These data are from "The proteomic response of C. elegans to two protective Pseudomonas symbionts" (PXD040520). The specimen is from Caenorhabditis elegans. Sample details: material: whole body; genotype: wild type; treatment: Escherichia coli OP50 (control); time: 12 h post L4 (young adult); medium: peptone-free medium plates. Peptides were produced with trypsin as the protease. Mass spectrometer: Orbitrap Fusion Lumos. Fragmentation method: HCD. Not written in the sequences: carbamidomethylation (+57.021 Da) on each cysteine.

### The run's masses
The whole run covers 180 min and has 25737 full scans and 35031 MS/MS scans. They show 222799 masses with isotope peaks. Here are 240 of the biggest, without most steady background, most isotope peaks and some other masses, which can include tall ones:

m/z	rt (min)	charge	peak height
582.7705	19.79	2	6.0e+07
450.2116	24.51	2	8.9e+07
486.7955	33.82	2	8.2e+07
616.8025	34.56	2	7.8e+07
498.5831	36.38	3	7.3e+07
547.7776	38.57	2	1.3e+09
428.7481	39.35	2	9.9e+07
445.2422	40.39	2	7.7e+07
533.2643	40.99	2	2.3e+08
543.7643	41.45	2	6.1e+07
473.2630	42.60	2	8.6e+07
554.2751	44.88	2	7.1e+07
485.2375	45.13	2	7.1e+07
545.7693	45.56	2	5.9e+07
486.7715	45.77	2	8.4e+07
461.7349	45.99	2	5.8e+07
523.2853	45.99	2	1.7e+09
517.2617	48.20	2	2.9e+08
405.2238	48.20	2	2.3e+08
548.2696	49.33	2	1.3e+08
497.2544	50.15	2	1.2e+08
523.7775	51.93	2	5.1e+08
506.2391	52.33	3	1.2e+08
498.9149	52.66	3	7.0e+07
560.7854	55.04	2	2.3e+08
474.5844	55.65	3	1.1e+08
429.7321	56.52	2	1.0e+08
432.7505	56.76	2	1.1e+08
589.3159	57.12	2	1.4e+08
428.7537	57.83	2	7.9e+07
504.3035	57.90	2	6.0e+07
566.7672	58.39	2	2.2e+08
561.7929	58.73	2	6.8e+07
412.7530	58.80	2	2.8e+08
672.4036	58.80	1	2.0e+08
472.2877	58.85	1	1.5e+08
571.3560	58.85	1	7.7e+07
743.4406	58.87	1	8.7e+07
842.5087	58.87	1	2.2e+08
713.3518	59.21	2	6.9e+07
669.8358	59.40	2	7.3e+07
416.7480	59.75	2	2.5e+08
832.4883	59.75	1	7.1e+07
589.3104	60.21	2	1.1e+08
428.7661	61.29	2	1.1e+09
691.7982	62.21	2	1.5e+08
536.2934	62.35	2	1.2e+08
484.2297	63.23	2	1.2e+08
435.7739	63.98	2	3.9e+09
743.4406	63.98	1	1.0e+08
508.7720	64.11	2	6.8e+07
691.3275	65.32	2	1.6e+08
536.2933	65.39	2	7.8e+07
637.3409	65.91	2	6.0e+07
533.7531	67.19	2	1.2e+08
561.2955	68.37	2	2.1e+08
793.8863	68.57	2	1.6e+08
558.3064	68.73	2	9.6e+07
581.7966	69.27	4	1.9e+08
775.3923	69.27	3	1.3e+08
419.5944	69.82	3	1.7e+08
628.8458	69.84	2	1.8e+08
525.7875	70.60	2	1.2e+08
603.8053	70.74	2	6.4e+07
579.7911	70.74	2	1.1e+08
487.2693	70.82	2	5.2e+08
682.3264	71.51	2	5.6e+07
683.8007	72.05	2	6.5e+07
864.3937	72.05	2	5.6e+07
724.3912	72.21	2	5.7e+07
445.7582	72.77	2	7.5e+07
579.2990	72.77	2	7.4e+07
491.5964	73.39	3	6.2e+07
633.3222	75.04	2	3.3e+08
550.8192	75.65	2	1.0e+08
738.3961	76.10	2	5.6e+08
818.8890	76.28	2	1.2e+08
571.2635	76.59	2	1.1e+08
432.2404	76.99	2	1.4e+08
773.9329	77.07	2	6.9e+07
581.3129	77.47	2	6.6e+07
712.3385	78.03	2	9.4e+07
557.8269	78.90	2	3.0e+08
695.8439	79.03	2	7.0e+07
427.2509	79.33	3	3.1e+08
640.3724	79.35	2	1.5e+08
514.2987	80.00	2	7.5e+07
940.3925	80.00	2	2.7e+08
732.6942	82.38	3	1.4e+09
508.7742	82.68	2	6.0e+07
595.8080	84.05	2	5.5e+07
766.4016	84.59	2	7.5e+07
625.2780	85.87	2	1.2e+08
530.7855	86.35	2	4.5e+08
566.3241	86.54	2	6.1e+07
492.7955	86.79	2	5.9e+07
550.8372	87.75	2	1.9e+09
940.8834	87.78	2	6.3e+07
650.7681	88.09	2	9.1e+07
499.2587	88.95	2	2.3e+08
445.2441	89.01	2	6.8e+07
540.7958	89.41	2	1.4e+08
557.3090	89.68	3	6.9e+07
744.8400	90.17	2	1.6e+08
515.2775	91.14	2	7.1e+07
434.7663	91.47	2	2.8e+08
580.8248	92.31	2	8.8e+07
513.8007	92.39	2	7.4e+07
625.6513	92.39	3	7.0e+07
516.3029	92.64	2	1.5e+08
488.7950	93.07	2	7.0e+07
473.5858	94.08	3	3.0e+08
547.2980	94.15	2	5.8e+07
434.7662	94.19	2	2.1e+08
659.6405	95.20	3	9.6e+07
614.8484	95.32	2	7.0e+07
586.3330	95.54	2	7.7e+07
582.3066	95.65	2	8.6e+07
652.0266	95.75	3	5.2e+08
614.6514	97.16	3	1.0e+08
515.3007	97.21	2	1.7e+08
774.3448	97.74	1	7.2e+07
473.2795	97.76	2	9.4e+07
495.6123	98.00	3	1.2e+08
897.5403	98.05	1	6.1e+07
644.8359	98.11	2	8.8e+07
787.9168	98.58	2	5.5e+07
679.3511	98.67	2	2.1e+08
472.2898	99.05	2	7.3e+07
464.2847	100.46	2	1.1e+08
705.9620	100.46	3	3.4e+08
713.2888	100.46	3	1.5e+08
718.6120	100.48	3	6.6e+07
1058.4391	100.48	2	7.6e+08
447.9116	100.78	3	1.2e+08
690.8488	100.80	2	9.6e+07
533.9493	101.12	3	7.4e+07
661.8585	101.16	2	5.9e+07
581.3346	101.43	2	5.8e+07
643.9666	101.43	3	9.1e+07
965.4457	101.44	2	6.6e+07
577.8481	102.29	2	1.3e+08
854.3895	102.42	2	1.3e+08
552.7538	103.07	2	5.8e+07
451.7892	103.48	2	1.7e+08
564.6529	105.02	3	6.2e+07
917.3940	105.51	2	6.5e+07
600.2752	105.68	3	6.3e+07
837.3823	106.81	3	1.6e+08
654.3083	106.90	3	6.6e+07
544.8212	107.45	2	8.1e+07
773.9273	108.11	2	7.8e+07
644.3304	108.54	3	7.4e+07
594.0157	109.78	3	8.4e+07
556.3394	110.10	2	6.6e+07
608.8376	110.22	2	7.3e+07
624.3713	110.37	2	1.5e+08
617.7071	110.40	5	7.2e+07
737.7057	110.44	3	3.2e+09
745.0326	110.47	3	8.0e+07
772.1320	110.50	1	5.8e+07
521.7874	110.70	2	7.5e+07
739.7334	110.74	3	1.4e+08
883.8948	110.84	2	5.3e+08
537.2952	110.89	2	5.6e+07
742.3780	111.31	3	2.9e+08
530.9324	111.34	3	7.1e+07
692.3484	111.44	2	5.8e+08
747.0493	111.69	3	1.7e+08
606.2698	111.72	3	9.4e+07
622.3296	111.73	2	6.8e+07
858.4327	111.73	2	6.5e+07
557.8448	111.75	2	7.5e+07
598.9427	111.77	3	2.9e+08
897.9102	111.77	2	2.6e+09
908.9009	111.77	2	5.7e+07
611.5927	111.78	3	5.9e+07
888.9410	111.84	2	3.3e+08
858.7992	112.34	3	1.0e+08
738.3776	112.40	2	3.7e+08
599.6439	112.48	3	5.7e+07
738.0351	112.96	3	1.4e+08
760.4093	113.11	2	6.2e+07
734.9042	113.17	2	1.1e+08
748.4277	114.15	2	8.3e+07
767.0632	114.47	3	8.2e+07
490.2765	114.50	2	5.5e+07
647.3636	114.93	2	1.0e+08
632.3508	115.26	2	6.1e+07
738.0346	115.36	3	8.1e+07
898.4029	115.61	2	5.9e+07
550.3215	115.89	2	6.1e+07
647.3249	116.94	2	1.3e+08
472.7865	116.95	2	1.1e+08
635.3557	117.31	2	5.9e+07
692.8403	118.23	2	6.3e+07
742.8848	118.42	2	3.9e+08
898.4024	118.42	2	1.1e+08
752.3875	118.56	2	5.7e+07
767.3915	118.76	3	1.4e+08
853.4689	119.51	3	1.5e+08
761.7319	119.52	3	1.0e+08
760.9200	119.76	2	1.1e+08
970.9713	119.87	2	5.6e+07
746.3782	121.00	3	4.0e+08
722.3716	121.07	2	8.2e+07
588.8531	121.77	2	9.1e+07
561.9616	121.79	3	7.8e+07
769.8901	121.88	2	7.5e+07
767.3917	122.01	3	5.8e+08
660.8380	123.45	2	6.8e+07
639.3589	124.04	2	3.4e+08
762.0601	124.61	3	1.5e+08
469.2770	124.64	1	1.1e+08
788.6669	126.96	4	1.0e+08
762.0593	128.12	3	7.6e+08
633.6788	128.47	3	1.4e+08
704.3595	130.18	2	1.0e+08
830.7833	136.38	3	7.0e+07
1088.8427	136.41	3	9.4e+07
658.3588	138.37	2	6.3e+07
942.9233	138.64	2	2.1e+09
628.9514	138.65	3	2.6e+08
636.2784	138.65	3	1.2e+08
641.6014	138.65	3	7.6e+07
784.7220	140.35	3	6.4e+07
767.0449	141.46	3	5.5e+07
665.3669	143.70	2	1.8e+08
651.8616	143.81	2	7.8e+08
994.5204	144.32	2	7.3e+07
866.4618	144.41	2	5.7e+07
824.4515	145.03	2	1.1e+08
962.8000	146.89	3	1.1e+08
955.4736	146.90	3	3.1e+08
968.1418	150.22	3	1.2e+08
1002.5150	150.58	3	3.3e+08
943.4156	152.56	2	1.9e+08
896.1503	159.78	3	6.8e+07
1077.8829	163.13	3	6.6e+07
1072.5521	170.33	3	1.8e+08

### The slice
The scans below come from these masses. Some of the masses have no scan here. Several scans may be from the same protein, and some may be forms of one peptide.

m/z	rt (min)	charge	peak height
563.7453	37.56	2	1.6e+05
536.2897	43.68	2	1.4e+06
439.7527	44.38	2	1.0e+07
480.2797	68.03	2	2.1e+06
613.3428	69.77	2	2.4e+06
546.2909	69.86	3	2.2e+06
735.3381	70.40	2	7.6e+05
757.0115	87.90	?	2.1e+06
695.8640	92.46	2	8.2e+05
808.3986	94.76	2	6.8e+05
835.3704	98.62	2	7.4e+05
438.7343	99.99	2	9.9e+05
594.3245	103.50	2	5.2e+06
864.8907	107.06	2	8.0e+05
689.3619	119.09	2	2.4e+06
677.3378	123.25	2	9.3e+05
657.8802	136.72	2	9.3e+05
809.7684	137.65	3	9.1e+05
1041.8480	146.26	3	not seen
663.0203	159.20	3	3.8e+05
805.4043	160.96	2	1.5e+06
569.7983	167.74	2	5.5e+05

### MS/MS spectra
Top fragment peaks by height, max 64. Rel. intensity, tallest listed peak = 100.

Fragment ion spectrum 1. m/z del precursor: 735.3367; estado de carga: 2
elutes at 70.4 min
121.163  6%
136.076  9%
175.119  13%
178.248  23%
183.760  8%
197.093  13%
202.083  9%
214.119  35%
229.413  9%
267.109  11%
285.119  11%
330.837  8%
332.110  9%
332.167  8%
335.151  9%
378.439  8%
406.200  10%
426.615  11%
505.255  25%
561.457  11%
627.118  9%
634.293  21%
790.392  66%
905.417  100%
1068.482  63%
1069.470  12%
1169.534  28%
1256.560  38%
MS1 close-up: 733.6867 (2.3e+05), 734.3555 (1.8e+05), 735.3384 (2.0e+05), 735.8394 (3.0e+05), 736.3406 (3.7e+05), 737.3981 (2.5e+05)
Match: VNSTYN(+0.98)GVEGLCR
Estimated probability: 99%
From: Calcium-transporting ATPase (mca-2, O76833)
Interpreted peaks:
905.42 y8+
790.39 y7+
1068.48 y9+
1256.56 y11+
214.12 b2+
1169.53 y10+
505.26 y4+
634.29 y5+
197.09 b2-NH3+
175.12 y1+
202.08 int NS
335.15 y2+
136.08 Y immonium

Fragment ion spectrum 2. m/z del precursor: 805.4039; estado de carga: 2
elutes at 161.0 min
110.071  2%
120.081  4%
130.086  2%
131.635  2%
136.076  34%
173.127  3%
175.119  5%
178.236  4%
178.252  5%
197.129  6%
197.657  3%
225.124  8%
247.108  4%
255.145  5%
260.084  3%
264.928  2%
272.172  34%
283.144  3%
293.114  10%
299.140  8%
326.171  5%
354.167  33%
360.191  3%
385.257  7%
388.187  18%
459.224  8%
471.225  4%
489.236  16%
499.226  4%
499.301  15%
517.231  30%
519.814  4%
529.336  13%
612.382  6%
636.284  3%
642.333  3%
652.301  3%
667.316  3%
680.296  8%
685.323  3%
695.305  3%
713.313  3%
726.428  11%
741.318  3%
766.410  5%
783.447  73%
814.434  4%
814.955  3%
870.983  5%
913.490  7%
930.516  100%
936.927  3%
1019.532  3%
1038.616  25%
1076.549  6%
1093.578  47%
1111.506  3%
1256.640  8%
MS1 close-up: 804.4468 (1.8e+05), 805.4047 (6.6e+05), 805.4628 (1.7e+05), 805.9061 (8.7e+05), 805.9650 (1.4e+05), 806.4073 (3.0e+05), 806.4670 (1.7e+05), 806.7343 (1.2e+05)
Match: (-17.03)-QLEYYFGNINLPR
Estimated probability: 99%
From: Lupus La protein (ssb-1, O01806)
Interpreted peaks:
930.52 y8+
783.45 y7+
1093.58 y9+
136.08 Y immonium
272.17 y2+
354.17 b3+
517.23 b4+
489.24 a4+
499.30 y4+
726.43 y6+
293.11 int EY
225.12 b2+
680.30 b5+
1256.64 y10+
385.26 y3+
913.49 y8-NH3+
612.38 y5+
197.13 a2+
1076.55 y9-NH3+
175.12 y1+
326.17 a3+
255.15 y2-NH3+
499.23 b4-H2O+
120.08 F immonium
1111.51 b9+
652.30 a5+

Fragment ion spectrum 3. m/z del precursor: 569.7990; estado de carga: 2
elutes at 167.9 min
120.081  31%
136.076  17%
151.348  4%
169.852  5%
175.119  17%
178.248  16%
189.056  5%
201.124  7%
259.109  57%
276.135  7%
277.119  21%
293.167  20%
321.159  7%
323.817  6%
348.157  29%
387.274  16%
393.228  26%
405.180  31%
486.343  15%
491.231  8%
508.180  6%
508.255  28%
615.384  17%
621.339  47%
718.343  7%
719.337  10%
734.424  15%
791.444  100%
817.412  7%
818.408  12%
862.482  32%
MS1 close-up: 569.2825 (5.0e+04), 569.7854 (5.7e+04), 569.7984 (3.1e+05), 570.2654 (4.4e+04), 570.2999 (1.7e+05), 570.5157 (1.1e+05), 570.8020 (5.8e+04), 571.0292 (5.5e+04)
Match: (+42.01)-SFAGLLDFAR
Estimated probability: 99%
From: Probable geranylgeranyl transferase type-2 subunit beta (ggtb-1, P41992)
Interpreted peaks:
791.44 y7+
259.11 b2-H2O+
621.34 y5+
862.48 y8+
120.08 F immonium
405.18 b4+
348.16 b3+
508.26 y4+
393.23 y3+
277.12 b2+
175.12 y1+
734.42 y6+
491.23 y4-NH3+
276.14 int FAG

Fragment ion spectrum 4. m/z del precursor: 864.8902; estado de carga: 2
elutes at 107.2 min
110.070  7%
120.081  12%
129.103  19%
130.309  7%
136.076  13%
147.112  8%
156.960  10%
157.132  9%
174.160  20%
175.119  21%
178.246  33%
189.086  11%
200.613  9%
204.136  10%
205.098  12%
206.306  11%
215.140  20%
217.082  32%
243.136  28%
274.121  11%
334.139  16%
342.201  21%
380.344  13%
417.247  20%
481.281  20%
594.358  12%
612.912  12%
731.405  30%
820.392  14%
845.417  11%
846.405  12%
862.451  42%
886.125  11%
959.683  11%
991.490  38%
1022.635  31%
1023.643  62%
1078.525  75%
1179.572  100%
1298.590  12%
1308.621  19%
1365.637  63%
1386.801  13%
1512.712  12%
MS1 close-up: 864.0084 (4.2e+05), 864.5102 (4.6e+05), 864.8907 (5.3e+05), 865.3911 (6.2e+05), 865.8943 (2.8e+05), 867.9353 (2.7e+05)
Match: SEFGETSEMSQVLER
Estimated probability: 99%
From: Probable methylmalonyl-CoA mutase, mitochondrial (mmcm-1, Q23381)
Interpreted peaks:
1179.57 y10+
1078.53 y9+
1365.64 y12+
862.45 y7+
991.49 y8+
217.08 b2+
731.41 y6+
243.14 int LE
175.12 y1+
342.20 int VLE
417.25 y3+
215.14 int LE-CO
1308.62 y11+
334.14 int EFG
120.08 F immonium
1512.71 y13+
205.10 int FG
845.42 y7-NH3+
189.09 a2+

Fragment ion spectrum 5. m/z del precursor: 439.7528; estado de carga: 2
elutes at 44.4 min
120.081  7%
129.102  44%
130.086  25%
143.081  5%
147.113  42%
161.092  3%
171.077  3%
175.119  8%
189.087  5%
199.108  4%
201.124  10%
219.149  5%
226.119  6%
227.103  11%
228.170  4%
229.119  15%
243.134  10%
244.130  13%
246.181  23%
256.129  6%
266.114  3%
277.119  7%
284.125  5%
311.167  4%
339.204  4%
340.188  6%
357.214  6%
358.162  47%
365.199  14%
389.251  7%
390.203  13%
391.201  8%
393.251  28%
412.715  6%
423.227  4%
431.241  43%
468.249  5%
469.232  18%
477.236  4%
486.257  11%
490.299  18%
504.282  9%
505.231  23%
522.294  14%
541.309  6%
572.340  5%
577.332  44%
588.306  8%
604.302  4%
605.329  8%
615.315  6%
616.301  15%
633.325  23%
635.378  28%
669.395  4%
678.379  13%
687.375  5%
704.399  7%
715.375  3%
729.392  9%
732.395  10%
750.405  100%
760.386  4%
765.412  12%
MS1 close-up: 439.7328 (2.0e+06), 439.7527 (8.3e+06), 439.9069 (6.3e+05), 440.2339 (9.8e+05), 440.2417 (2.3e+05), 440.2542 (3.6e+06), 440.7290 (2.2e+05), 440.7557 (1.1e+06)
Match: KDLEFVK
Estimated probability: 90%
Interpreted peaks:
750.41 y6+
358.16 int DLE
129.10 y1-H2O+
431.24 precursor-NH3++
147.11 y1+
635.38 y5+
393.25 y3+
130.09 y1-NH3+
633.33 b5+
505.23 int DLEF
246.18 y2+
469.23 b4-NH3+
616.30 b5-NH3+
229.12 int DL
522.29 y4+
390.20 int LEF
244.13 b2+
486.26 b4+
227.10 b2-NH3+
243.13 int LE
732.40 b6+
201.12 int DL-CO
504.28 y4-H2O+
605.33 a5+
277.12 int EF
704.40 a6+
120.08 F immonium
357.21 b3+
340.19 b3-NH3+
615.32 b5-H2O+
226.12 b2-H2O+
468.25 b4-H2O+
228.17 y2-H2O+
339.20 b3-H2O+
715.38 b6-NH3+

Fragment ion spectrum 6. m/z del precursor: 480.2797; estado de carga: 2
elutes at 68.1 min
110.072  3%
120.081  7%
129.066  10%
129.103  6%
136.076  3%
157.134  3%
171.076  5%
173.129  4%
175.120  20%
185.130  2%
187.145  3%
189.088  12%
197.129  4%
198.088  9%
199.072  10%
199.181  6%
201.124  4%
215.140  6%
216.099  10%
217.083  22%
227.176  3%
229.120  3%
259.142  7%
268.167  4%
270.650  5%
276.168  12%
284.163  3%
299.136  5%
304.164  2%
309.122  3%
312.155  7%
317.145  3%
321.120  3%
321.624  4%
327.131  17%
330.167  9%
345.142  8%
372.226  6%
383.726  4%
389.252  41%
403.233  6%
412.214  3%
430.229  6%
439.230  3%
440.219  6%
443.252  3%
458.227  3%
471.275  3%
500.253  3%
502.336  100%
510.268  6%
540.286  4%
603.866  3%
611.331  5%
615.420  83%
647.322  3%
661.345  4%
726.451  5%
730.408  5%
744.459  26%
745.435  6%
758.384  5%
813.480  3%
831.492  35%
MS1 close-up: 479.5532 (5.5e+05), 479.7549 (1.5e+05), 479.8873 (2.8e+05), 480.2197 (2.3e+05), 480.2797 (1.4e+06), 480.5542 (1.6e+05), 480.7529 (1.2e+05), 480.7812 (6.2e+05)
Match: GASEIILTR
Estimated probability: 99%
From: Calcium-transporting ATPase (mca-2, O76833)
Interpreted peaks:
502.34 y4+
615.42 y5+
389.25 y3+
831.49 y7+
744.46 y6+
217.08 int SE
175.12 y1+
327.13 b4-H2O+
276.17 y2+
189.09 int SE-CO
216.10 b3+
199.07 int SE-H2O
129.07 b2+
330.17 int SEI
198.09 b3-H2O+
345.14 b4+
312.16 int SEI-H2O
259.14 y2-NH3+
215.14 int LT
440.22 b5-H2O+
372.23 y3-NH3+
199.18 int II-CO
430.23 a5+
726.45 y6-H2O+
197.13 int LT-H2O
813.48 y7-H2O+
227.18 int II
458.23 b5+
187.15 int LT-CO
471.28 precursor-H2O++
317.15 a4+
443.25 int SEII

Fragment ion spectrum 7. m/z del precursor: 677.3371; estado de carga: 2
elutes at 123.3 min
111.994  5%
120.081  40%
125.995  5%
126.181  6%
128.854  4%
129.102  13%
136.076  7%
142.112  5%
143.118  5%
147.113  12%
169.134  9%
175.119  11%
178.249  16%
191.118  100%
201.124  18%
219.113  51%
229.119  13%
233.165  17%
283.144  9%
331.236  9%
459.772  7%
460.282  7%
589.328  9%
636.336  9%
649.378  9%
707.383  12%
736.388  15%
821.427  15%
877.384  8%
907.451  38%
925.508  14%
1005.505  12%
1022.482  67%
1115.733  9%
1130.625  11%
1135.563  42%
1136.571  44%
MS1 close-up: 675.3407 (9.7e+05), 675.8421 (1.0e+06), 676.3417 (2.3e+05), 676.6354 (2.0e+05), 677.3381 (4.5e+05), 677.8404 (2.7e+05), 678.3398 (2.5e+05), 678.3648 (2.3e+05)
Match: AFLDGNFEEALK
Estimated probability: 99%
From: PRotein arginine MethylTransferase (prmt-9, O02325)
Interpreted peaks:
191.12 a2+
1022.48 y9+
219.11 b2+
1136.57 y10+ isotope
1135.56 y10+
120.08 F immonium
907.45 y8+
201.12 int LD-CO
736.39 y6+
229.12 int LD
129.10 y1-H2O+
147.11 y1+
589.33 y5+
331.24 y3+
877.38 b8-NH3+
460.28 y4+

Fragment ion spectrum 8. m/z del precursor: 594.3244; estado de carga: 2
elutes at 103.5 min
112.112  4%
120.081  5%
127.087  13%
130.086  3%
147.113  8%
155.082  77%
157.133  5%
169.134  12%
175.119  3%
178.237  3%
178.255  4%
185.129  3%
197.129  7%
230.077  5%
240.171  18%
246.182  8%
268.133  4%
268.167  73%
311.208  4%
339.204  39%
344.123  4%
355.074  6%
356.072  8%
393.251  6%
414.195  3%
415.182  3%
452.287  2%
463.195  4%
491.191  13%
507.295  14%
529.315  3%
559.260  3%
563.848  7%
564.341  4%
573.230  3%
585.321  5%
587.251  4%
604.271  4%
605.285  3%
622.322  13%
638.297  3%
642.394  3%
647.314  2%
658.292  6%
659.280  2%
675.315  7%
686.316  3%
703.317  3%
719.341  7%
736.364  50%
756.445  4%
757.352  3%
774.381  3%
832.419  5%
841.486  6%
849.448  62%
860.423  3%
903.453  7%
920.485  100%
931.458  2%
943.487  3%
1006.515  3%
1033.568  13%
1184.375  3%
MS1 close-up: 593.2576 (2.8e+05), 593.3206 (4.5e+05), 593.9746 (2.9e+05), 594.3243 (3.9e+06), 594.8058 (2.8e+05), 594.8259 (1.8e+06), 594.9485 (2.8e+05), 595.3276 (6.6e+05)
Match: not identified

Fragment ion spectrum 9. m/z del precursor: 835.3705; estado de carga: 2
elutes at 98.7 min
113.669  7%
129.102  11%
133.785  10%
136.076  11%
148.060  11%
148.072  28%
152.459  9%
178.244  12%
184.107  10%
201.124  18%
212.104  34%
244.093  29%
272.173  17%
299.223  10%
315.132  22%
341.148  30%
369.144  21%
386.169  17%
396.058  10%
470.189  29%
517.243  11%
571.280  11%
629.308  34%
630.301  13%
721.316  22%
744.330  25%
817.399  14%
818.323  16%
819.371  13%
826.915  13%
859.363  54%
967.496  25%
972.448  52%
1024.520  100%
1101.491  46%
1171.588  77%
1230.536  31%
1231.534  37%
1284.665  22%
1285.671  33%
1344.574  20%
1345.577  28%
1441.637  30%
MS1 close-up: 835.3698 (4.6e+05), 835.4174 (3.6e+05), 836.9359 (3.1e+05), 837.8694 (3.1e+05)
Match: VEPNEEIDDYSGFR
Estimated probability: 99%
From: Serpentine Receptor, class R (srr-4, H2KYR4)
Interpreted peaks:
859.36 y7+
972.45 y8+
1101.49 y9+
1231.53 y10+ isotope
629.31 y5+
1230.54 y10+
1441.64 y12+
341.15 int EPN
470.19 int EPNE
1345.58 y11+ isotope
744.33 y6+
721.32 y12++
1344.57 y11+
201.12 a2+
136.08 Y immonium

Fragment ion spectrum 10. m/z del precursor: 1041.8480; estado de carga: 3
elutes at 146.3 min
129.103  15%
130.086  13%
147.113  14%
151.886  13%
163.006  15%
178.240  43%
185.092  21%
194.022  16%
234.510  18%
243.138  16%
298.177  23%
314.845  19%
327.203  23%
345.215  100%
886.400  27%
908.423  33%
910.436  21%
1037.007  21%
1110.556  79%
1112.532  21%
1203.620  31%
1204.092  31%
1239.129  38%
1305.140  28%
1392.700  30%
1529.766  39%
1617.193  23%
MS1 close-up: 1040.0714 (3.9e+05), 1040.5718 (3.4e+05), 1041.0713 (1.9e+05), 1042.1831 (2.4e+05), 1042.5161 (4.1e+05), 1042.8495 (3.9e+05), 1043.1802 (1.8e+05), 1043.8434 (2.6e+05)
Match: TTIEAMASVFGGTQSLHTNSFDEALGLPTK
Estimated probability: 90%
From: Probable methylmalonyl-CoA mutase, mitochondrial (mmcm-1, Q23381)
Interpreted peaks:
345.22 y3+
1110.56 y21++
1529.77 y14+
1239.13 y24++
908.42 b18-NH3++
1203.62 y23++
1392.70 y13+
327.20 y3-H2O+
298.18 b3-H2O+
185.09 b2-H2O+
1037.01 y20++
129.10 y1-H2O+
147.11 y1+
130.09 y1-NH3+

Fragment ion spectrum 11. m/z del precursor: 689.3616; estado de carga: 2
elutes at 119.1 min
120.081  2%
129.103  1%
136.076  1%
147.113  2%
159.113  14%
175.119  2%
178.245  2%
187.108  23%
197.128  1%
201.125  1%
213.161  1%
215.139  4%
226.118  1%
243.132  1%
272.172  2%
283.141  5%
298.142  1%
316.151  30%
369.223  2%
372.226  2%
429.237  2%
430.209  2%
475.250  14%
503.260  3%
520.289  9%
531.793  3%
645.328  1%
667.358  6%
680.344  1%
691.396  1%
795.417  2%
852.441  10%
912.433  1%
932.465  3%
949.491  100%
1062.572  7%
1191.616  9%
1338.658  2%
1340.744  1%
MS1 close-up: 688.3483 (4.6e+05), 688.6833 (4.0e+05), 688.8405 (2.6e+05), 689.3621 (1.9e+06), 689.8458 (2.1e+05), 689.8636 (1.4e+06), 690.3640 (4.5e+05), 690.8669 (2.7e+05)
Match: SVELPGQFPFTR
Estimated probability: 99%
From: Probable methylmalonyl-CoA mutase, mitochondrial (mmcm-1, Q23381)
Interpreted peaks:
949.49 y8+
316.15 b3+
187.11 b2+
159.11 a2+
475.25 y8++
852.44 y7+
1191.62 y10+
520.29 y4+
1062.57 y9+
667.36 y5+
283.14 int PGQ
215.14 int EL-CO
531.79 y9++
503.26 y4-NH3+
932.47 y8-NH3+
795.42 y6+
175.12 y1+
430.21 int PGQF
429.24 b4+
120.08 F immonium
298.14 b3-H2O+
243.13 int EL

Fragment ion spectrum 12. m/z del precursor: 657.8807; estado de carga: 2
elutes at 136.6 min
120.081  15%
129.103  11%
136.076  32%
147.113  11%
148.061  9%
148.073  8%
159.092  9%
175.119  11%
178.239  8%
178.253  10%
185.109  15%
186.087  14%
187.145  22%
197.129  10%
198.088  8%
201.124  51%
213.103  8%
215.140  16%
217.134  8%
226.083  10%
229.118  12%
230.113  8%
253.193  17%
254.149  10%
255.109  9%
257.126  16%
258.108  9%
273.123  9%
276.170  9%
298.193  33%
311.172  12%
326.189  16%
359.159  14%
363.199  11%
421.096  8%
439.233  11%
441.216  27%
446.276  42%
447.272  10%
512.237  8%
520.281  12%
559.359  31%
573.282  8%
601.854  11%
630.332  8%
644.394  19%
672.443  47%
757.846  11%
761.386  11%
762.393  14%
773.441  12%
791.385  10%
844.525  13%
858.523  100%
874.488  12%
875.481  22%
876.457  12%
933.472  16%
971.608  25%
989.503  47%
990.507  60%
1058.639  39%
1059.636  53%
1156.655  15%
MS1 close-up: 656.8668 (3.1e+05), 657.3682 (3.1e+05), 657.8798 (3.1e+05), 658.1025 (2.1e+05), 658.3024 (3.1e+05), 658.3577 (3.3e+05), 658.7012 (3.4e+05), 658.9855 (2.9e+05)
Match: AGQSLWLLGLTR
Estimated probability: 99%
From: Calcium-transporting ATPase (mca-2, O76833)
Interpreted peaks:
858.52 y7+
672.44 y6+
446.28 y4+
1058.64 y9+
559.36 y5+
971.61 y8+
257.13 b3+
175.12 y1+
439.23 b5-H2O+
276.17 y2+
159.09 W immonium

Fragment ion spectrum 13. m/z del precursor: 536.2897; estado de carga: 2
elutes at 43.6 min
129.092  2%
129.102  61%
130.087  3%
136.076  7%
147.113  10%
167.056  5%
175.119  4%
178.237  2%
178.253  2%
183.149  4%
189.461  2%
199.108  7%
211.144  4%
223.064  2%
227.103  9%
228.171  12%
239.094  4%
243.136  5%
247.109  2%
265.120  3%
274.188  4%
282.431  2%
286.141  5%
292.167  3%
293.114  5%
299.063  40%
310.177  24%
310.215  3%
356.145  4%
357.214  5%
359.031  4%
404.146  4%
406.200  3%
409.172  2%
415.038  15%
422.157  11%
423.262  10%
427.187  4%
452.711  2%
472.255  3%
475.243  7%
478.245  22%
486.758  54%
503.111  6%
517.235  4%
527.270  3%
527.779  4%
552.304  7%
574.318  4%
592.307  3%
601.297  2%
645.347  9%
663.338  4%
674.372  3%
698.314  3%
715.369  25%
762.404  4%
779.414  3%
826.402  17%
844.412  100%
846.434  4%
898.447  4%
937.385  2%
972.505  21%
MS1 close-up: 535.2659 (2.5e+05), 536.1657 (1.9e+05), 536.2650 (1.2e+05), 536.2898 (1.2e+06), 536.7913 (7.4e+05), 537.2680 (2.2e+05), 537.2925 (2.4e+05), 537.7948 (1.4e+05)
Match: VKEYELYK
Estimated probability: 99%
From: Large ribosomal subunit protein uL5B (rpl-11.2, Q19162)
Interpreted peaks:
844.41 y6+
129.10 y1-H2O+
486.76 y7++
715.37 y5+
310.18 y2+
478.25 y7-NH3++
972.51 y7+
826.40 y6-H2O+
228.17 b2+
422.16 int EYE
147.11 y1+
423.26 y3+
136.08 Y immonium
552.30 y4+
243.14 int EL
293.11 int EY
357.21 b3+
404.15 int EYE-H2O
527.78 precursor-NH3++
211.14 b2-NH3+
762.40 b6+
130.09 y1-NH3+
292.17 y2-H2O+
265.12 int EY-CO
406.20 int YEL

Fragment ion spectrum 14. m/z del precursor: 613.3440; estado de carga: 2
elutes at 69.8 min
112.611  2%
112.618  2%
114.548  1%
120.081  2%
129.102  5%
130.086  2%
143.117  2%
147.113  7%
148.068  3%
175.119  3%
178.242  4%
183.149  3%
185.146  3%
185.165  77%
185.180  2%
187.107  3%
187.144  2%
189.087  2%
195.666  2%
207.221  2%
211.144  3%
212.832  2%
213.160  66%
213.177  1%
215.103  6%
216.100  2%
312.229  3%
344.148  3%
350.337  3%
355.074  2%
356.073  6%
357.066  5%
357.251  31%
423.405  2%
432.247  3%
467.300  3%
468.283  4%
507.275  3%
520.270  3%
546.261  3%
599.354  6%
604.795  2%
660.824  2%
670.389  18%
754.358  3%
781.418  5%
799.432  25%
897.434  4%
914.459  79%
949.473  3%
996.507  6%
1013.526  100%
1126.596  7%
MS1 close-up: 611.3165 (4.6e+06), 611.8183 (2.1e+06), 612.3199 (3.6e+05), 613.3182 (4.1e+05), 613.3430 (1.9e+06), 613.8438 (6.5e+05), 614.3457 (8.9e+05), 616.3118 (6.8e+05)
Match: VLVDEANQPLK
Estimated probability: 99%
From: Aquaporin-9 (aqp-7, A0A6V7QYI0)
Interpreted peaks:
1013.53 y9+
914.46 y8+
185.17 a2+
213.16 b2+
357.25 y3+
799.43 y7+
670.39 y6+
147.11 y1+
215.10 int VD
996.51 y9-NH3+
599.35 y5+
781.42 y7-H2O+
129.10 y1-H2O+
897.43 y8-NH3+
468.28 y4-NH3+
312.23 b3+
467.30 y4-H2O+
949.47 b9-NH3+
183.15 int PL-CO
344.15 int VDE
211.14 int PL
187.11 int VD-CO
130.09 y1-NH3+

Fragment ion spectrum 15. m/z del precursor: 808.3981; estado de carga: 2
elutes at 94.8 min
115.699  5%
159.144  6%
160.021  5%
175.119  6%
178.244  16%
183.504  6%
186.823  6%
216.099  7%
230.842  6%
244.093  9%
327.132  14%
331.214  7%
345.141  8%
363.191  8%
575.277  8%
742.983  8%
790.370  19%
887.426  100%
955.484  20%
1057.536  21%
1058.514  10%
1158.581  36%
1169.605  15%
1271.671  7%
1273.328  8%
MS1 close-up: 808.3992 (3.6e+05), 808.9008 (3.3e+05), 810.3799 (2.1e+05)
Match: DQTLTGIPTENDVGR
Estimated probability: 99%
From: Dystroglycan 1 (dgn-1, Q22629)
Interpreted peaks:
887.43 y8+
1158.58 y11+
1057.54 y10+
790.37 y7+
327.13 b3-H2O+
244.09 b2+
345.14 b3+
1271.67 y12+
331.21 y3+
216.10 a2+
175.12 y1+

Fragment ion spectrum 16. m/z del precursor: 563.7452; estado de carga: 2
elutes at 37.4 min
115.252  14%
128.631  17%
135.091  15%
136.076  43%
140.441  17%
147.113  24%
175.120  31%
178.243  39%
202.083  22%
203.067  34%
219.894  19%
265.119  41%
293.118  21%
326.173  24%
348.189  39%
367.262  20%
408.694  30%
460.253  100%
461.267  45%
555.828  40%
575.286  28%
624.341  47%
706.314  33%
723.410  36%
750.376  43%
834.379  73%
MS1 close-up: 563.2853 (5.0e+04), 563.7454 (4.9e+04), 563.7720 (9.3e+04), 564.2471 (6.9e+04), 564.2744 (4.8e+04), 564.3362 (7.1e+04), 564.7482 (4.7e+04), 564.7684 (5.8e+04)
Match: YEQMDPSTR
Estimated probability: 99%
From: Calcium-transporting ATPase (mca-2, O76833)
Interpreted peaks:
460.25 y4+
834.38 y7+
136.08 Y immonium
265.12 a2+
706.31 y6+
175.12 y1+
408.69 y7-H2O++
575.29 y5+
293.12 b2+

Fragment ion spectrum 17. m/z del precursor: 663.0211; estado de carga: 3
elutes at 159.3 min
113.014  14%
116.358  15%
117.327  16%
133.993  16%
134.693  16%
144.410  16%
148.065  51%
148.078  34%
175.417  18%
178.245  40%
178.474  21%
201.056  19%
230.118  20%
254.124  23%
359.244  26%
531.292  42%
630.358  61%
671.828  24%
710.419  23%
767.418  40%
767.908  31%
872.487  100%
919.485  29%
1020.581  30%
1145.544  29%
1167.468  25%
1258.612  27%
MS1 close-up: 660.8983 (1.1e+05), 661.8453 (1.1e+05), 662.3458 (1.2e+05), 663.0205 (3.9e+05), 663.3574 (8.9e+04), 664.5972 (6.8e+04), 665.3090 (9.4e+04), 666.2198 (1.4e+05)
Match: GGEPLDIVVNELVVGDIAR + a sodium ion in place of a proton (+21.982 Da) (site open)
Estimated probability: 40%
From: Calcium-transporting ATPase (mca-2, O76833), if the peptide is right
Interpreted peaks:
872.49 y16++
630.36 y6+
531.29 y5+
767.42 y14++
1145.54 b11+
1258.61 b12+
359.24 y3+

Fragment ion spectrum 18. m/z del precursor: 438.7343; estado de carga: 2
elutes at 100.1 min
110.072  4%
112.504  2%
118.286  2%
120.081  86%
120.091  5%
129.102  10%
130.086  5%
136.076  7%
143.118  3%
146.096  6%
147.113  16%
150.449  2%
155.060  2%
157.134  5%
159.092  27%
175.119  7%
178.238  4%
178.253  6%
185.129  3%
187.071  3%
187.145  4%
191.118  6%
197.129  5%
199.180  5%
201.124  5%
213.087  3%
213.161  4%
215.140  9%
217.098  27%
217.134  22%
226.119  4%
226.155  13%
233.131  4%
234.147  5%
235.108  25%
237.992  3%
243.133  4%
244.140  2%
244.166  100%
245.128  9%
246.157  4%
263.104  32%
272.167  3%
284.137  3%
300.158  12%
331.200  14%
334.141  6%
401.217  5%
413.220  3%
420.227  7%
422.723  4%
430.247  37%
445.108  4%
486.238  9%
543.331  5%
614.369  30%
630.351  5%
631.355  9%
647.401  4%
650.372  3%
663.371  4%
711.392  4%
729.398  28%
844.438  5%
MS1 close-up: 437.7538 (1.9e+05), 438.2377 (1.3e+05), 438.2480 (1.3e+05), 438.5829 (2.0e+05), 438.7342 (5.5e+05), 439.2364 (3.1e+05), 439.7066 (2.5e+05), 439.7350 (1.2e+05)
Match: FDAIWPK
Estimated probability: 99%
From: Calcium-transporting ATPase (mca-2, O76833)
Interpreted peaks:
244.17 y2+
120.08 F immonium
430.25 y3+
263.10 b2+
614.37 y5+
729.40 y6+
159.09 W immonium
235.11 a2+
147.11 y1+
226.16 y2-H2O+
300.16 int DAI
129.10 y1-H2O+
486.24 int DAIW
334.14 b3+
543.33 y4+
130.09 y1-NH3+
157.13 int AI-CO
711.39 y6-H2O+
272.17 y4++
187.07 int DA
413.22 y3-NH3+
185.13 int AI

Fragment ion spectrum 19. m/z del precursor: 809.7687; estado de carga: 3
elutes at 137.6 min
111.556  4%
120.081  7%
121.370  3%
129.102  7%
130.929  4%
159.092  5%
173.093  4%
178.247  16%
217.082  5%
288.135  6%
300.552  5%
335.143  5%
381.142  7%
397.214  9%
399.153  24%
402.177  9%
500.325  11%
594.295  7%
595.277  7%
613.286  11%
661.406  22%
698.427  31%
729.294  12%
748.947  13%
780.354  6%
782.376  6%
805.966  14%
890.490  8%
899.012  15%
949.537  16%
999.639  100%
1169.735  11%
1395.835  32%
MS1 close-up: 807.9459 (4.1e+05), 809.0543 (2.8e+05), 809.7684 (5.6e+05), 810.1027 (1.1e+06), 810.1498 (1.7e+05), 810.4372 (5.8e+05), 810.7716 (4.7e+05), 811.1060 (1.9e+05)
Match: EADTLTWNTPEGIPIKPLYLR
Estimated probability: 90%
From: Probable methylmalonyl-CoA mutase, mitochondrial (mmcm-1, Q23381)
Interpreted peaks:
999.64 y8+
1395.84 y12+
698.43 y12++
399.15 b4-H2O+
661.41 y5+
949.54 y16++
899.01 y15++
805.97 y14++
748.95 y13++
1169.74 y10+
613.29 b6-H2O+
500.33 y8++
402.18 int TWN
890.49 y15-NH3++
288.14 int TW
217.08 int DT
159.09 W immonium
173.09 a2+

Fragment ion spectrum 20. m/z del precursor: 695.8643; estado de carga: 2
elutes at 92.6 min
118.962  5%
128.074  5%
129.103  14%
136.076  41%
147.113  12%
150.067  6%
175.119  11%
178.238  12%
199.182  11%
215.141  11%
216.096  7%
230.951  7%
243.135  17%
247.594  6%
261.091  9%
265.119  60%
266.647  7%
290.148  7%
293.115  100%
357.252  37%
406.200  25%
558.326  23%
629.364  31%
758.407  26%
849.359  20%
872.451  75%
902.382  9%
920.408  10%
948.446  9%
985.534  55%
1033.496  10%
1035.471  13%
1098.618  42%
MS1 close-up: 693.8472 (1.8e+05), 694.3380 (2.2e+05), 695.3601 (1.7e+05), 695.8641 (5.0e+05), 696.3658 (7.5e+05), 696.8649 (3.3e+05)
Match: YEILNEAGGSPIK
Estimated probability: 99%
From: Cuticlin-4 (cut-4, Q19053)
Interpreted peaks:
293.12 b2+
872.45 y9+
265.12 a2+
985.53 y10+
1098.62 y11+
136.08 Y immonium
357.25 y3+
629.36 y7+
758.41 y8+
406.20 b3+
558.33 y6+
243.14 int EI
129.10 y1-H2O+
147.11 y1+
215.14 int EI-CO

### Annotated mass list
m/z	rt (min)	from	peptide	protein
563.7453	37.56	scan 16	YEQMDPSTR	mca-2
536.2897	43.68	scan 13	VKEYELYK	rpl-11.2
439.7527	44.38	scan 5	KDLEFVK	-
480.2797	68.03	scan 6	GASEIILTR	mca-2
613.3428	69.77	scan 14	VLVDEANQPLK	aqp-7
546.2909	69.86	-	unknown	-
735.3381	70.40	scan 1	VNSTYN(+0.98)GVEGLCR	mca-2
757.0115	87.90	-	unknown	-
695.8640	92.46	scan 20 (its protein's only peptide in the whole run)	YEILNEAGGSPIK	cut-4 (rests on one peptide)
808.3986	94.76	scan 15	DQTLTGIPTENDVGR	dgn-1
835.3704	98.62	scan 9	VEPNEEIDDYSGFR	srr-4
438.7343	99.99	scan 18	FDAIWPK	mca-2
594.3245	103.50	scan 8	unknown	-
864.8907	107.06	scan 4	SEFGETSEMSQVLER	mmcm-1
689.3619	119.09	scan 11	SVELPGQFPFTR	mmcm-1
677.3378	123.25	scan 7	AFLDGNFEEALK	prmt-9
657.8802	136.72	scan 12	AGQSLWLLGLTR	mca-2
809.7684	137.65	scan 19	EADTLTWNTPEGIPIKPLYLR	mmcm-1
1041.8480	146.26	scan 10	TTIEAMASVFGGTQSLHTNSFDEALGLPTK	mmcm-1
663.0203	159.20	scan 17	GGEPLDIVVNELVVGDIAR with a sodium ion in place of a proton (+21.982 Da); the site is not settled (only a guess)	mca-2, if the peptide is right
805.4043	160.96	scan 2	(-17.03)-QLEYYFGNINLPR	ssb-1
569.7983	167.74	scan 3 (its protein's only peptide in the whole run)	(+42.01)-SFAGLLDFAR	ggtb-1 (rests on one peptide)

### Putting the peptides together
- Scans 1, 6, 12, 16 and 18: 5 peptides of Calcium-transporting ATPase (mca-2, O76833). These scans cover residues 29-41, 453-461, 552-560, 716-722 and 1072-1083 of its 1158 residues. Scan 17 may belong here too.
- Scans 4, 10, 11 and 19: 4 peptides of Probable methylmalonyl-CoA mutase, mitochondrial (mmcm-1, Q23381). These scans cover residues 44-64, 74-85, 362-391 and 580-594 of its 744 residues.